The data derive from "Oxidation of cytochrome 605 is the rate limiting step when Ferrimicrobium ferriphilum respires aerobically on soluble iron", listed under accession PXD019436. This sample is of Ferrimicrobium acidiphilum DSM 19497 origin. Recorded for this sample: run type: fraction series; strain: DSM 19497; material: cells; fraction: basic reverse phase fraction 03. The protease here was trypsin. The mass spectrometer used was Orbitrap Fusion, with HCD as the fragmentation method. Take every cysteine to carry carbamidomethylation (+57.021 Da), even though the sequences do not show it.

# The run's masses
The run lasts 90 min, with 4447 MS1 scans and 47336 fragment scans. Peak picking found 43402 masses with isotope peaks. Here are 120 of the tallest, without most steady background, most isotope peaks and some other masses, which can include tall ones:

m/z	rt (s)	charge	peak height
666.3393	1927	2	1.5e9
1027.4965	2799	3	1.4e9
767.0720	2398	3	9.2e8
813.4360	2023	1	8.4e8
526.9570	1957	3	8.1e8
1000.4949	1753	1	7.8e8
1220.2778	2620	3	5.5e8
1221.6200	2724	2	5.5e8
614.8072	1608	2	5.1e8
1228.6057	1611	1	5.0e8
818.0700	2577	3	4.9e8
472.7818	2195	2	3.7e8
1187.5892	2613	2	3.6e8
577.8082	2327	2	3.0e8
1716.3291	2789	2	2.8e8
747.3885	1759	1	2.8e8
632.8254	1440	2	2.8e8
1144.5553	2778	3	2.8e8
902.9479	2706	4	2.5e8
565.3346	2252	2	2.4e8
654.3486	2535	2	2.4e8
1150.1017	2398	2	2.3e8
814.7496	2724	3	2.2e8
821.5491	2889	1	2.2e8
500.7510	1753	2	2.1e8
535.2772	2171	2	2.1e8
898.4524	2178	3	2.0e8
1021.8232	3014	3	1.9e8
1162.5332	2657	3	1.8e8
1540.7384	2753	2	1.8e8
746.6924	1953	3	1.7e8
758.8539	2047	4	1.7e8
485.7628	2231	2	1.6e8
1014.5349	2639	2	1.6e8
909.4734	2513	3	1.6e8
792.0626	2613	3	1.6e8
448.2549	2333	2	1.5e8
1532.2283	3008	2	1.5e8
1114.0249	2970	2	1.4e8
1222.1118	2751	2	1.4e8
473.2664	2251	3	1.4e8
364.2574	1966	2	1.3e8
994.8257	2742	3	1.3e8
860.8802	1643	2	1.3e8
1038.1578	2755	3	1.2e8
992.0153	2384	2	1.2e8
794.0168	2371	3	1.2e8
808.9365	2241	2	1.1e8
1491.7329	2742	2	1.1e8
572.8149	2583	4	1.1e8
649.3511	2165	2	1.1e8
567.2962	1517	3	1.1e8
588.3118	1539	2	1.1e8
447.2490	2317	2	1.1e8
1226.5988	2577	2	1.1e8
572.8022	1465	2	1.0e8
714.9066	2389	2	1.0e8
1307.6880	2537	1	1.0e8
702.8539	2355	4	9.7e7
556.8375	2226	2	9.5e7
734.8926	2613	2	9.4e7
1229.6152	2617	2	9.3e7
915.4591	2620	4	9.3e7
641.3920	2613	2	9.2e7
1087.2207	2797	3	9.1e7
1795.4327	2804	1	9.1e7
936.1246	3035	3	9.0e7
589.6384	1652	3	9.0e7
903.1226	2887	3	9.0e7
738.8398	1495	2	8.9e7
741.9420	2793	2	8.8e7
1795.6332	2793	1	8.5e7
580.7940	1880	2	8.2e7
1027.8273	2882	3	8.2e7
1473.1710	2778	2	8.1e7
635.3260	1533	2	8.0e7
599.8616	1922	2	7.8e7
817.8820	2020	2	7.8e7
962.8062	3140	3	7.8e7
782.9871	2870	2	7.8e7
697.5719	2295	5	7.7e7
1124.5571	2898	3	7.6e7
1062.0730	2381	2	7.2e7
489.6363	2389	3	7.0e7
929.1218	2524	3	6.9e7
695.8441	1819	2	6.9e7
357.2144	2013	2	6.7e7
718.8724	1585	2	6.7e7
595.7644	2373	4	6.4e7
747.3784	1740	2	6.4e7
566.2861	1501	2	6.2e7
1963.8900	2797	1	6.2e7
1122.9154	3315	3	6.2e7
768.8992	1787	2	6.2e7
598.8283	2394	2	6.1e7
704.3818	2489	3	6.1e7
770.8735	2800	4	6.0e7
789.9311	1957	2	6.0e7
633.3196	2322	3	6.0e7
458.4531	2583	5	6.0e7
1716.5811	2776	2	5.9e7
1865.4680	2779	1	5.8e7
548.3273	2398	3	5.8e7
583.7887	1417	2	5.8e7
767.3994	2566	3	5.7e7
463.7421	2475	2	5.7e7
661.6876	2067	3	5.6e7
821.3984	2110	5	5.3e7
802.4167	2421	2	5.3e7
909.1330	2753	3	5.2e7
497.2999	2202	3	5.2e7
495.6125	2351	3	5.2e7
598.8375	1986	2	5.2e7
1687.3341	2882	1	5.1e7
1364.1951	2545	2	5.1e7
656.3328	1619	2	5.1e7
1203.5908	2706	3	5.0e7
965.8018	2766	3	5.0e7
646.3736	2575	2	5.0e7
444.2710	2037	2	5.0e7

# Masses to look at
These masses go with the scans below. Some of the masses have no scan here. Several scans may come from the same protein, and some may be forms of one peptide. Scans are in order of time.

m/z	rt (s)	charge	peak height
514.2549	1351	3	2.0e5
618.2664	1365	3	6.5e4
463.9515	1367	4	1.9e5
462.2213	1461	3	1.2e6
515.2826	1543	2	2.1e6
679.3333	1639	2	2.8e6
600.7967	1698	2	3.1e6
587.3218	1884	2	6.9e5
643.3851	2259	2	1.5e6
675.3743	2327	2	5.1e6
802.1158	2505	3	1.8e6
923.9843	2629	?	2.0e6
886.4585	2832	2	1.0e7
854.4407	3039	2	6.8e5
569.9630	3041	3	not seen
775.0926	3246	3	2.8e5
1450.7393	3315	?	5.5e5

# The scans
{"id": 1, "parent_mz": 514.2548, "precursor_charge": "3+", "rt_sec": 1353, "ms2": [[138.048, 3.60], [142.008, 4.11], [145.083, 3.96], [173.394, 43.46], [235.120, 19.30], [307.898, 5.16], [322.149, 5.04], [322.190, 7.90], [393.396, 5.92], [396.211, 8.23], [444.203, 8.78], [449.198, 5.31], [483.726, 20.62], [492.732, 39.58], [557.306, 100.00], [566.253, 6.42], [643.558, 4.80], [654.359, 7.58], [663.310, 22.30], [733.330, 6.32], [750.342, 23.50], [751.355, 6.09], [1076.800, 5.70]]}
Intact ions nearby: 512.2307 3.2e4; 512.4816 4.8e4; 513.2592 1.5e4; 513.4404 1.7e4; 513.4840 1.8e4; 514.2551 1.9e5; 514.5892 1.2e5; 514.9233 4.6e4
What each peak is:
235.12	internal-PH
322.15	internal-PHS
322.19	y2
396.21	b7(2+)
444.20	y7(2+)
483.73	y8-18(2+)
492.73	y8(2+)
557.31	b5
566.25	y4
654.36	b6
663.31	y5
733.33	y6-17
750.34	y6
Call: RLATDPHSPN[+0.9840]EFR
Reliability: fairly high, 95%
Protein: Neutral endopeptidase (pepO, A0A0D8FS07)

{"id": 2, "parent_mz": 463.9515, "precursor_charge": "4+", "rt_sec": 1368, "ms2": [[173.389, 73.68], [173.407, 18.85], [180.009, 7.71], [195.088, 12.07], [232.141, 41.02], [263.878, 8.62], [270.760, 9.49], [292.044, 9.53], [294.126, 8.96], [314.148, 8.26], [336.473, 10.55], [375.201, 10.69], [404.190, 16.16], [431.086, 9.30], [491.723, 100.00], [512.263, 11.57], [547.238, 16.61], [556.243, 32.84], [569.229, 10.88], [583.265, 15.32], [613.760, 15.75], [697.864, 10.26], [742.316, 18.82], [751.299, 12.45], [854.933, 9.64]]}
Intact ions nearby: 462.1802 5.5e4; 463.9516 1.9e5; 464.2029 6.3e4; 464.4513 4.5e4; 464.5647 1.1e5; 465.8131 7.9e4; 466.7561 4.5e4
What each peak is:
195.09	internal-GH
232.14	y2
314.15	b6(2+)
404.19	y4
491.72	y9(2+)
512.26	b5
547.24	y10-18(2+)
556.24	y10(2+)
613.76	y11(2+)
742.32	b7
Call: IGHGFDDEGSRYDGDGR
Reliability: fairly high, 90%
Protein: Neutral endopeptidase (pepO, A0A0D8FS07)

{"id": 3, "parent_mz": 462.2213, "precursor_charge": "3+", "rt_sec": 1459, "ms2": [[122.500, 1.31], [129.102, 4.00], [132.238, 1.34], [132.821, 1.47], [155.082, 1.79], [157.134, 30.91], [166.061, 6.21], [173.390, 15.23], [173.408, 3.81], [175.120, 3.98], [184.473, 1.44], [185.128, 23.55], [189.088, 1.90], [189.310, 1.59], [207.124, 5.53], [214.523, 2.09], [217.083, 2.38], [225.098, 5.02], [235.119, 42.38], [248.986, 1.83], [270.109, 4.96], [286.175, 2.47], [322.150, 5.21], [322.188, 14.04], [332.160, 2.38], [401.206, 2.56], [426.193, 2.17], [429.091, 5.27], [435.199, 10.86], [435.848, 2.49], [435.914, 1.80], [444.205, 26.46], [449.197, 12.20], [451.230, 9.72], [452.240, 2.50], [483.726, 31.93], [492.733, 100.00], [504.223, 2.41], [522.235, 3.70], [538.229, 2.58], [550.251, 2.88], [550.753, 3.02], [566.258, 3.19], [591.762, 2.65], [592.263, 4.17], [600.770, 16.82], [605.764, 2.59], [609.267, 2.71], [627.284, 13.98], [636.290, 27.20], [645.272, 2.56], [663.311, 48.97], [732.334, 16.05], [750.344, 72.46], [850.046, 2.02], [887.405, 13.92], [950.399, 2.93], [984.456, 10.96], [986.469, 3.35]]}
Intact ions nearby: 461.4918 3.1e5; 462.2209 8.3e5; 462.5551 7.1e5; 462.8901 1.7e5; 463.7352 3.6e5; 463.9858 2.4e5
Against scan 1, this peptide measures about 156.10 Da lighter. Shared peaks include scan 1's y2, y4, y5, y6, y7(2+) and y8(2+). Shifted by that mass: scan 1's b5 to 401.21 (b4 here).
What each peak is:
157.13	a2
175.12	y1
185.13	b2
189.09	internal-TD-28
207.12	internal-PH-28
217.08	internal-TD
225.10	internal-HS
235.12	internal-PH
286.18	b3
322.15	internal-PHS
322.19	y2
332.16	y5(2+)
401.21	b4
435.20	y7-18(2+)
444.21	y7(2+)
451.23	y3
483.73	y8-18(2+)
492.73	y8(2+)
550.25	y9(2+)
550.75	y9(2+) isotope
566.26	y4
591.76	y10-18(2+)
592.26	y10-17(2+)
600.77	y10(2+)
627.28	y11-18(2+)
636.29	y11(2+)
663.31	y5
732.33	y6-18
750.34	y6
887.41	y7
984.46	y8
Call: LATDPHSPN[+0.9840]EFR
Reliability: high, 99%
Protein: Neutral endopeptidase (pepO, A0A0D8FS07)

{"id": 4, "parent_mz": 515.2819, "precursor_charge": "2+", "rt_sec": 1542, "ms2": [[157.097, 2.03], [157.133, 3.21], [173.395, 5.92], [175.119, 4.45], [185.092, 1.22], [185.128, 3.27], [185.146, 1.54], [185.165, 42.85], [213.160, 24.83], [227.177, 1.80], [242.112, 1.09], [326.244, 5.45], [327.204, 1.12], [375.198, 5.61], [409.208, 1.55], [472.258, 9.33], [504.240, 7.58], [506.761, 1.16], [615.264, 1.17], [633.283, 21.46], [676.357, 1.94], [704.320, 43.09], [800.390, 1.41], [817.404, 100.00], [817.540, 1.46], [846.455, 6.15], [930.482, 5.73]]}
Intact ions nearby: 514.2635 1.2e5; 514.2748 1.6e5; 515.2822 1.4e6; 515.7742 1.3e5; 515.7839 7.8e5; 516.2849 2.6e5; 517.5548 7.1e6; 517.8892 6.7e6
What each peak is:
157.13	internal-LA-28
175.12	y1
185.13	internal-LA
185.17	a2
213.16	b2
227.18	internal-IL
326.24	b3
375.20	y3
409.21	y7(2+)
504.24	y4
633.28	y5
704.32	y6
817.40	y7
930.48	y8
Call: VILAEEAER
Reliability: high, 99%
Protein: Neutral endopeptidase (pepO, A0A0D8FS07)

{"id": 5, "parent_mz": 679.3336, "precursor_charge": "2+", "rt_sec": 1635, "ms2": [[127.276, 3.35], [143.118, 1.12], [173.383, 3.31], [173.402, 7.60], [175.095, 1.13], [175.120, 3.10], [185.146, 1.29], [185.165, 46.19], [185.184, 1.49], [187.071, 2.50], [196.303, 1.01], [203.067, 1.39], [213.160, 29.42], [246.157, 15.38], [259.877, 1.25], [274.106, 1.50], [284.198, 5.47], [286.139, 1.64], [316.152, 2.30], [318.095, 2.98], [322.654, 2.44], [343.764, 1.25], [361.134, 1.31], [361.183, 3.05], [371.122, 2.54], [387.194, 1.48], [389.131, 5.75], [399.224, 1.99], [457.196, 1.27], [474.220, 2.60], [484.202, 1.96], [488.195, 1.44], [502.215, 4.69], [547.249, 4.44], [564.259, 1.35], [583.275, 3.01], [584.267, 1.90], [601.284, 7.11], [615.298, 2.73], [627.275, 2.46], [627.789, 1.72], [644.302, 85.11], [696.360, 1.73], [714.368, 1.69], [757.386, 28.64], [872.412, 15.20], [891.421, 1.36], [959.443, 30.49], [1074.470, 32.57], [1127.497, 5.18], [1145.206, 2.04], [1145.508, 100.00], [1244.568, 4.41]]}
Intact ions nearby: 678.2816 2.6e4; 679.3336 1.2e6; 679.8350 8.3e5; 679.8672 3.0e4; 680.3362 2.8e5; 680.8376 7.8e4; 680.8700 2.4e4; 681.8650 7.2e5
What each peak is:
175.12	y1
185.17	a2
187.07	internal-AD
203.07	internal-DS
213.16	b2
246.16	y2
274.11	internal-ADS
284.20	b3
286.14	internal-VAD
316.15	internal-SDL
318.10	internal-DSD
322.65	y6(2+)
361.18	y3
389.13	internal-ADSD
399.22	b4
547.25	y5
583.28	b6-18
601.28	b6
627.28	y6-17
644.30	y6
696.36	b7-18
714.37	b7
757.39	y7
872.41	y8
959.44	y9
1074.47	y10
1127.50	y11-18
1145.51	y11
1244.57	y12
Call: LVADSDLPGEDAR
Reliability: high, 99%
Protein: RNA polymerase-associated protein RapA (rapA, A0A0D8FVN3)

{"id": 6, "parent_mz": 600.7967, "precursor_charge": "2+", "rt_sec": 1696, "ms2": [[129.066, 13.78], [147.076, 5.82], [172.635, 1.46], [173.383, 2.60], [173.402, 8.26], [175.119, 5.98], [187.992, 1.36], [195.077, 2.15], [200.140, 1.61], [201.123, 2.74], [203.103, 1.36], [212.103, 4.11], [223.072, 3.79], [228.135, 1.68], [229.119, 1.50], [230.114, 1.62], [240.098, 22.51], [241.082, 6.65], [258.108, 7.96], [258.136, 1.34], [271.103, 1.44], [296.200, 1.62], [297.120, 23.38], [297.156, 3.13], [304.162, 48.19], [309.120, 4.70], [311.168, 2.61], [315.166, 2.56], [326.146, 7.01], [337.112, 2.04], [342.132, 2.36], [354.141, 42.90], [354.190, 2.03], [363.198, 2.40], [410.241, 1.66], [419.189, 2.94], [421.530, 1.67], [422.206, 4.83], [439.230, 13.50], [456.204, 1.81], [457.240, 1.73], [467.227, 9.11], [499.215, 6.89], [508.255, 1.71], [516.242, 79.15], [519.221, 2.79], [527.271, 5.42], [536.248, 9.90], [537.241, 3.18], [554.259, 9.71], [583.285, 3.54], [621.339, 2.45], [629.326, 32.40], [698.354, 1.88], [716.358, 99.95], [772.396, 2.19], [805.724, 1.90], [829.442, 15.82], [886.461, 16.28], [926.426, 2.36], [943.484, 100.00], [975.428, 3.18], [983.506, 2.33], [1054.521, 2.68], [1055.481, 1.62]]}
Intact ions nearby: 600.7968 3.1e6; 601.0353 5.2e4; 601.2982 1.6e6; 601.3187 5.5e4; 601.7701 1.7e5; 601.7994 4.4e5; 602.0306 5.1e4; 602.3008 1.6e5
What each peak is:
175.12	y1
201.12	internal-LS
228.14	internal-GGL
230.11	a2
240.10	b2-18
241.08	b2-17
258.11	b2
297.12	b3-18
304.16	y2
315.17	y5(2+)
342.13	internal-PDE
354.14	b4-18
419.19	y3
467.23	b5-18
499.22	y4-17
516.24	y4
527.27	y10-18(2+)
554.26	b6-18
629.33	y5
716.36	y6
829.44	y7
886.46	y8
943.48	y9
1054.52	y10-17
Call: EQGGLSLPDER
Reliability: high, 99%
Protein: Neutral endopeptidase (pepO, A0A0D8FS07)

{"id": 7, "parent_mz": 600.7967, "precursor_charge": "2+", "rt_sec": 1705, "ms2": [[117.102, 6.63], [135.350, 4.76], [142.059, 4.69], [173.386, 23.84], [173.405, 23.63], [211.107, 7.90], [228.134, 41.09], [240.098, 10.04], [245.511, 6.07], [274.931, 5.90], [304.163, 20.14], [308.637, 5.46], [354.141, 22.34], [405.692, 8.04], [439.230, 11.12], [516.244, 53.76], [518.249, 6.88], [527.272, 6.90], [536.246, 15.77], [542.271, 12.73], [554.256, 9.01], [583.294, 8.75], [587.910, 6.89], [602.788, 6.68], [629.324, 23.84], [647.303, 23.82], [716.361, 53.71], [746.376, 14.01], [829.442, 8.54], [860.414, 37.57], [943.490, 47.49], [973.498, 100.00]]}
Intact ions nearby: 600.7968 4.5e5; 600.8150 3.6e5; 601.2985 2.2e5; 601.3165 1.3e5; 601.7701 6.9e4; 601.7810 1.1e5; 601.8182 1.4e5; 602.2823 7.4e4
Same precursor as scan 6 and at about the same time. The peaks in common include that scan's y2, y4, y5, y6, y7 and y9.
What each peak is:
228.13	internal-GGL
240.10	b2-18
304.16	y2
354.14	b4-18
516.24	y4
527.27	y10-18(2+)
554.26	b6-18
629.32	y5
716.36	y6
829.44	y7
943.49	y9
Call: EQGGLSLPDER
Reliability: high, 99%
Protein: Neutral endopeptidase (pepO, A0A0D8FS07)

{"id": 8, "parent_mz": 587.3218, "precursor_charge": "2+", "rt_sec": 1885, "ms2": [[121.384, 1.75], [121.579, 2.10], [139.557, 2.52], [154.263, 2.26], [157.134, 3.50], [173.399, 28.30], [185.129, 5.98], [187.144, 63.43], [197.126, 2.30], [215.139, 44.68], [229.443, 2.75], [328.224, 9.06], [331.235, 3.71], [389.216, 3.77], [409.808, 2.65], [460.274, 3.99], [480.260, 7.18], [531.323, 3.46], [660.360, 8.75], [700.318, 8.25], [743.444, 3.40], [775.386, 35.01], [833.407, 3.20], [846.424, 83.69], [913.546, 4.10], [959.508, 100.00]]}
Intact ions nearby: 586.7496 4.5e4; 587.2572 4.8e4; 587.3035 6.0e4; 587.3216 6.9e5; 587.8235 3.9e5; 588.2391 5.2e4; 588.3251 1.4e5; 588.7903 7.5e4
What each peak is:
157.13	internal-IA-28
185.13	internal-IA
187.14	a2
197.13	b2-18
215.14	b2
328.22	b3
331.24	y3
460.27	y4
480.26	y9(2+)
531.32	y5
660.36	y6
775.39	y7
846.42	y8
959.51	y9
Call: TLIADEAQ[+0.9840]AIK
Reliability: high, 98%
Protein: RNA polymerase-associated protein RapA (rapA, A0A0D8FVN3)

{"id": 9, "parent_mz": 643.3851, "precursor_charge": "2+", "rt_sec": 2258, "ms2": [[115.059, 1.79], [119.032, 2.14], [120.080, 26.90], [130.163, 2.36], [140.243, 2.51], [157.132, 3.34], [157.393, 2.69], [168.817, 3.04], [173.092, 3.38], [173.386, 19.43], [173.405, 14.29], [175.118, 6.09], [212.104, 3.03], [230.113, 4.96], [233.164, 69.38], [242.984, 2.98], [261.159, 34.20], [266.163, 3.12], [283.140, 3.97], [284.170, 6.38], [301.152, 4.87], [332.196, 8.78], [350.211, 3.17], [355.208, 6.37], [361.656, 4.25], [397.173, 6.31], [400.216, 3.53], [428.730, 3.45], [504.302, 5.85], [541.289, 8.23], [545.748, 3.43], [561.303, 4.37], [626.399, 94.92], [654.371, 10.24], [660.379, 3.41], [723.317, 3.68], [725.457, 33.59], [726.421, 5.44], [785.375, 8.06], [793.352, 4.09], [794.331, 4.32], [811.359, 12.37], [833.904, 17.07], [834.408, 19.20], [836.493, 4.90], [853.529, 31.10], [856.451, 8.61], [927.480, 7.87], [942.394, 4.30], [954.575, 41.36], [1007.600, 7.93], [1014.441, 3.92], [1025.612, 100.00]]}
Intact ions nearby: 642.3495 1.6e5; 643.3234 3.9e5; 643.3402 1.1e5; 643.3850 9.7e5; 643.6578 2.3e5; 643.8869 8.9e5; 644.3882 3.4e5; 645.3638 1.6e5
What each peak is:
120.08	imm. F
173.09	internal-AT
175.12	y1
212.10	internal-TQ-18
230.11	internal-TQ
233.16	a2
261.16	b2
283.14	internal-ATQ-18
301.15	internal-ATQ
332.20	b3
504.30	y9-18(2+)
561.30	b5
626.40	y5
660.38	b6
725.46	y6
836.49	y7-17
853.53	y7
954.58	y8
1007.60	y9-18
1025.61	y9
Call: FIATQVPQILR
Reliability: high, 99%
Protein: Cell division ATP-binding protein FtsE (ftsE, A0A0D8FVD8)
Probable second peptide in the scan: LFPPDSANGTAMALWAHK (3+), giving y2 284.17, y3 355.21, y4 541.29, y5 654.37, y7 856.45

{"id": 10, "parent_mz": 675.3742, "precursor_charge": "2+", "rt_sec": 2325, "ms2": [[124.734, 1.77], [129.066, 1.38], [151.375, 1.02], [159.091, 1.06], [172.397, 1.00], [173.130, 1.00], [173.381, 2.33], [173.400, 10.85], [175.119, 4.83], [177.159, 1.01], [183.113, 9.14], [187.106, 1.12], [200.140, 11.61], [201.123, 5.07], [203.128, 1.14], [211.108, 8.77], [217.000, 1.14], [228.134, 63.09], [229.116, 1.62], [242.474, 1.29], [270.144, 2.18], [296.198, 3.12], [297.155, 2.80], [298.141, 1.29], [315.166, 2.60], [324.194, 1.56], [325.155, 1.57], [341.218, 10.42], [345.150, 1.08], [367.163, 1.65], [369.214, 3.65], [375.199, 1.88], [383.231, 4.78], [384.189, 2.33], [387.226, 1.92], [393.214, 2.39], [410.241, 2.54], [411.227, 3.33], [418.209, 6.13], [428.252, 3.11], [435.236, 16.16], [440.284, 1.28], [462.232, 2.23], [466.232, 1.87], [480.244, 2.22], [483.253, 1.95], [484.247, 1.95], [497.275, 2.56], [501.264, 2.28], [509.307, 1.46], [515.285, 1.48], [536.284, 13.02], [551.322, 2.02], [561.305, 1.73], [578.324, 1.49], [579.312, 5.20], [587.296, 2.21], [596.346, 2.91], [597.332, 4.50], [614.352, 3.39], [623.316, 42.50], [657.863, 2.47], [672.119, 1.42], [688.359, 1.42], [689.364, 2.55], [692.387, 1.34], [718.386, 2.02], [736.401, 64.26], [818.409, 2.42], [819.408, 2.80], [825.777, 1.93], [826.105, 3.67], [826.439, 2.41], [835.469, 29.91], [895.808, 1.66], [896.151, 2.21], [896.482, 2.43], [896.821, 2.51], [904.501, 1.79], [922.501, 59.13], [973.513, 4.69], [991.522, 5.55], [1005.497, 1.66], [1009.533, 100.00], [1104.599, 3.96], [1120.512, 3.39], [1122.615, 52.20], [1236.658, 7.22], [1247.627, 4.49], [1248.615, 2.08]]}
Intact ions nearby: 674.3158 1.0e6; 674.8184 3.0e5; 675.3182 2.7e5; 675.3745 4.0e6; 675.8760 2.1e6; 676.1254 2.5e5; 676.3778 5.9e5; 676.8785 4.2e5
What each peak is:
173.13	internal-LS-28
175.12	y1
183.11	internal-LS-18
187.11	internal-SV
200.14	a2
201.12	internal-LS
211.11	b2-17
228.13	b2
297.16	internal-NLS-18
315.17	internal-NLS
324.19	b3-17
341.22	b3
387.23	internal-LSSV
410.24	b4-18
411.23	b4-17
418.21	y3-17
428.25	b4
435.24	y3
497.28	b5-18
515.29	b5
536.28	y4
596.35	b6-18
614.35	b6
623.32	y5
718.39	y6-18
736.40	y6
835.47	y7
922.50	y8
991.52	y9-18
1009.53	y9
1104.60	y10-18
1122.62	y10
1236.66	y11
Call: LNLSSVLSTPYR
Reliability: high, 99%
Protein: Putative ABC transporter ATP-binding protein YbhF (ybhF1, A0A0D8FQQ9)

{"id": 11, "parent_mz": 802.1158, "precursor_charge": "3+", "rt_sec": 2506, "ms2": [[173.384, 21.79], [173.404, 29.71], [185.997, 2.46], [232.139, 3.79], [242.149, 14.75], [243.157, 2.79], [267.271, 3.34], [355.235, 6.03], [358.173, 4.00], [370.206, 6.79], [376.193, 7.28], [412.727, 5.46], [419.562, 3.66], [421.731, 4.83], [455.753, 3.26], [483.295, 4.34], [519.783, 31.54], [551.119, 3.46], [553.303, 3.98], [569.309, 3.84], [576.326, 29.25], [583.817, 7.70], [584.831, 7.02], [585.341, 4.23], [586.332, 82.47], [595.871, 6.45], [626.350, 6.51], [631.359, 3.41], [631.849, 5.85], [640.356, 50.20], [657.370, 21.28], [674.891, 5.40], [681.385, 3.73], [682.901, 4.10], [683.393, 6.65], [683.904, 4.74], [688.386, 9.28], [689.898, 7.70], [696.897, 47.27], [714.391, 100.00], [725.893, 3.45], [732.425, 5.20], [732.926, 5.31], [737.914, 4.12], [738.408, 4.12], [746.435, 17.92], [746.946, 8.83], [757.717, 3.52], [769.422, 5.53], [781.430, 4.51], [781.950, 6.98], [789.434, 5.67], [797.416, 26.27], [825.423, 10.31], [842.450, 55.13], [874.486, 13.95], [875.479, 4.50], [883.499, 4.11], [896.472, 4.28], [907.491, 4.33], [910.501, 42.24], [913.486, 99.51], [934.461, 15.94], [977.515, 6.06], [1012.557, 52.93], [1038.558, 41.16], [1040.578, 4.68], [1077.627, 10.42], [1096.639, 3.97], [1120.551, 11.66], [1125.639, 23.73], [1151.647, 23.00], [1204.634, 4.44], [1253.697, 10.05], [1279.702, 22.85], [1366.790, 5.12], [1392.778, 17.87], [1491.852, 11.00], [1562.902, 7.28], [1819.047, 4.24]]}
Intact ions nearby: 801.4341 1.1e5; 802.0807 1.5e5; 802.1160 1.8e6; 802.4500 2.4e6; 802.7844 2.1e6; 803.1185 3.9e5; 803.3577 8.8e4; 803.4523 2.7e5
What each peak is:
232.14	y2
242.15	internal-IQ
355.24	internal-IIQ
370.21	internal-QLQ
376.19	y4
412.73	y9-18(2+)
421.73	y9(2+)
455.75	b8(2+)
483.30	internal-IQLQ
519.78	b9(2+)
569.31	y6-17
576.33	b10(2+)
586.33	y6
640.36	b11(2+)
657.37	y7
674.89	y14-18(2+)
688.39	b12-17(2+)
696.90	b12(2+)
714.39	y8
737.91	b13-17(2+)
746.44	b13(2+)
769.42	a7
781.95	b14(2+)
797.42	b7
825.42	y9-17
842.45	y9
874.49	b16(2+)
910.50	b8
913.49	y10
1012.56	y11
1038.56	b9
1125.64	y12
1151.65	b10
1253.70	y13
1279.70	b11
1366.79	y14
1392.78	b12
1491.85	b13
1562.90	b14
Call: LDDRSPIIQLQLVAQGAPLGSGR
Reliability: high, 99%
Protein: TIGR04255 family protein (FEAC_19840, A0A0D8FTJ7)

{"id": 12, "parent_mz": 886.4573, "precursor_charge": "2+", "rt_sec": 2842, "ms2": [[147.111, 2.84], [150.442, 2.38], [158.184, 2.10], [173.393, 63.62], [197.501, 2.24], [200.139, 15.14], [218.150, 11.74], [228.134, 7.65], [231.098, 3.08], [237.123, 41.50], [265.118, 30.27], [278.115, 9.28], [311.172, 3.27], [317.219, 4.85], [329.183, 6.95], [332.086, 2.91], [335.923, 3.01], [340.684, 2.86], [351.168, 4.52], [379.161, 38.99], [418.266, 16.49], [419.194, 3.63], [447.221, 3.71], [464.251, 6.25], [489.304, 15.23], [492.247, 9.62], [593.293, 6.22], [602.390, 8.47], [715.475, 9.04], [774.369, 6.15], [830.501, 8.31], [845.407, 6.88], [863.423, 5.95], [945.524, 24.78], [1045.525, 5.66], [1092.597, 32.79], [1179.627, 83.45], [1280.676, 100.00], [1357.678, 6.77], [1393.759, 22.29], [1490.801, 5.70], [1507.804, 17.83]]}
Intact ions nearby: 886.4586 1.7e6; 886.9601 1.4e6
What each peak is:
147.11	y1
200.14	y2-18
218.15	y2
228.13	internal-NL
237.12	a2
265.12	b2
278.12	internal-YN
311.17	internal-NLT-18
317.22	y3
329.18	internal-NLT
351.17	a3
379.16	b3
418.27	y4
464.25	a4
489.30	y5
492.25	b4
593.29	b5
602.39	y6
715.48	y7
830.50	y8
945.52	y9
1092.60	y10
1179.63	y11
1280.68	y12
1393.76	y13
1507.80	y14
Call: TYNLTSFDDLLATVAK
Reliability: high, 99%
Protein: Neutral endopeptidase (pepO, A0A0D8FS07)

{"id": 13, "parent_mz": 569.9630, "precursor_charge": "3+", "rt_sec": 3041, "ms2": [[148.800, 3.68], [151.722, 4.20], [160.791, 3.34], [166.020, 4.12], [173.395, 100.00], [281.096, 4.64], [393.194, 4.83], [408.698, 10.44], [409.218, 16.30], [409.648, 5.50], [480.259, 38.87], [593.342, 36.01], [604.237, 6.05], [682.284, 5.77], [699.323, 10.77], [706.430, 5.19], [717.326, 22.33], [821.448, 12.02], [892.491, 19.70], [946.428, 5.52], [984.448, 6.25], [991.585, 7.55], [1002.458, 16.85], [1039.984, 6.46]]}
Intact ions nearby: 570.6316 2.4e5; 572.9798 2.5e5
What each peak is:
409.22	y3
480.26	y4
593.34	y5
604.24	b5
699.32	b6-18
706.43	y6
717.33	b6
821.45	y7
892.49	y8
984.45	b9-18
1002.46	b9
Call: QQMDTLVAN[+0.9840]LLAAYR
Reliability: high, 99%
Protein: Neutral endopeptidase (pepO, A0A0D8FS07)

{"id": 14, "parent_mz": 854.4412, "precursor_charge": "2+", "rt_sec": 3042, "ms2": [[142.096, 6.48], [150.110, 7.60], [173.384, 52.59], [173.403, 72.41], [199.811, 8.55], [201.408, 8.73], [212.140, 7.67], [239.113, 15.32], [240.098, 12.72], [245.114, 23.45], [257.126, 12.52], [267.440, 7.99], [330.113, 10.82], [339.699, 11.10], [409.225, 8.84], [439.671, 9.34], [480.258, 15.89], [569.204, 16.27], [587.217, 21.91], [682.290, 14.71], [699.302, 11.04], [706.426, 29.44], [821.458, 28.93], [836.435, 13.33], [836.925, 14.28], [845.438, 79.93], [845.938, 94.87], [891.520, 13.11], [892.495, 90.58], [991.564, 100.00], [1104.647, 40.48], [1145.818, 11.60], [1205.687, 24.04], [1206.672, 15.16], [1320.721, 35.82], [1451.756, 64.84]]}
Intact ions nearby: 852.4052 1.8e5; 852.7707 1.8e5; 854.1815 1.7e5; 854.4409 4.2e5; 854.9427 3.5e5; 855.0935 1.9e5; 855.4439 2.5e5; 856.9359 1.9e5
Same neutral mass as scan 13, at another charge and at about the same time. The peaks in common include scan 13's y3, y4, y6, y7 and y8.
What each peak is:
239.11	b2-18
240.10	b2-17
257.13	b2
409.23	y3
480.26	y4
587.22	b5-17
706.43	y6
821.46	y7
845.44	precursor-18(2+)
845.94	precursor-17(2+)
892.50	y8
991.56	y9
1104.65	y10
1205.69	y11
1320.72	y12
1451.76	y13
Call: QQMDTLVAN[+0.9840]LLAAYR
Reliability: high, 99%
Protein: Neutral endopeptidase (pepO, A0A0D8FS07)

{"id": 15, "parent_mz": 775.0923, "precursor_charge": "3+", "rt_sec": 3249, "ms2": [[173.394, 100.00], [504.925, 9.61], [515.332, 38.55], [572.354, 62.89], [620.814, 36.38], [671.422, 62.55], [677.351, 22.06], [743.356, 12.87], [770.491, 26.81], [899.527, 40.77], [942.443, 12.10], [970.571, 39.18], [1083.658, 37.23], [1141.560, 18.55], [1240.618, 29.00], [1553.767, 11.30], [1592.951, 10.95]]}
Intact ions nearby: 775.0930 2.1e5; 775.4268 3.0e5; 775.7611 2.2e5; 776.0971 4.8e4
What each peak is:
515.33	y5
572.35	y6
671.42	y7
743.36	b7
770.49	y8
899.53	y9
942.44	b9
970.57	y10
1083.66	y11
1141.56	b11
1240.62	b12
1553.77	b15
Call: TLDNEGLAQAQVLAEVVGGVLAR
Reliability: fairly high, 90%
Protein: Histidine phosphatase superfamily (Branch 1) (FEAC_21200, A0A0D8FS79)

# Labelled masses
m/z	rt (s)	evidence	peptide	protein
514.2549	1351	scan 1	RLATDPHSPN[+0.9840]EFR	pepO
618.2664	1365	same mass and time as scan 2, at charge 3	IGHGFDDEGSRYDGDGR	pepO
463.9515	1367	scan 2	IGHGFDDEGSRYDGDGR	pepO
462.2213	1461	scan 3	LATDPHSPN[+0.9840]EFR	pepO
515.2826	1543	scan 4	VILAEEAER	pepO
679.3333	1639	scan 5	LVADSDLPGEDAR	rapA
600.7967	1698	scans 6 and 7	EQGGLSLPDER	pepO
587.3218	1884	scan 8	TLIADEAQ[+0.9840]AIK	rapA
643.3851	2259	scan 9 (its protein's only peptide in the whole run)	FIATQVPQILR	ftsE (rests on one peptide)
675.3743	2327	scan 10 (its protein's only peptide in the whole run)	LNLSSVLSTPYR	ybhF1 (rests on one peptide)
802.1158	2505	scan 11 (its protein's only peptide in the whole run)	LDDRSPIIQLQLVAQGAPLGSGR	TIGR04255 family protein (A0A0D8FTJ7) (rests on one peptide)
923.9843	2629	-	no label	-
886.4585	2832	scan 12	TYNLTSFDDLLATVAK	pepO
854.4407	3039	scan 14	QQMDTLVAN[+0.9840]LLAAYR	pepO
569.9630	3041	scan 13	QQMDTLVAN[+0.9840]LLAAYR	pepO
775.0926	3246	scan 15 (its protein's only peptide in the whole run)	TLDNEGLAQAQVLAEVVGGVLAR	Histidine phosphatase superfamily (Branch 1) (A0A0D8FS79) (rests on one peptide)
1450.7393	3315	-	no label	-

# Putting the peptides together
- Scans 1, 2, 3, 4, 6, 7, 12, 13 and 14: 7 peptides of Neutral endopeptidase (pepO, A0A0D8FS07). These scans cover residues 47-55, 148-158, 218-233, 352-366, 492-508 and 609-621 of its 655 residues.
- Scans 5 and 8: 2 peptides of RNA polymerase-associated protein RapA (rapA, A0A0D8FVN3). These scans cover residues 460-472 and 991-1001 of its 1333 residues.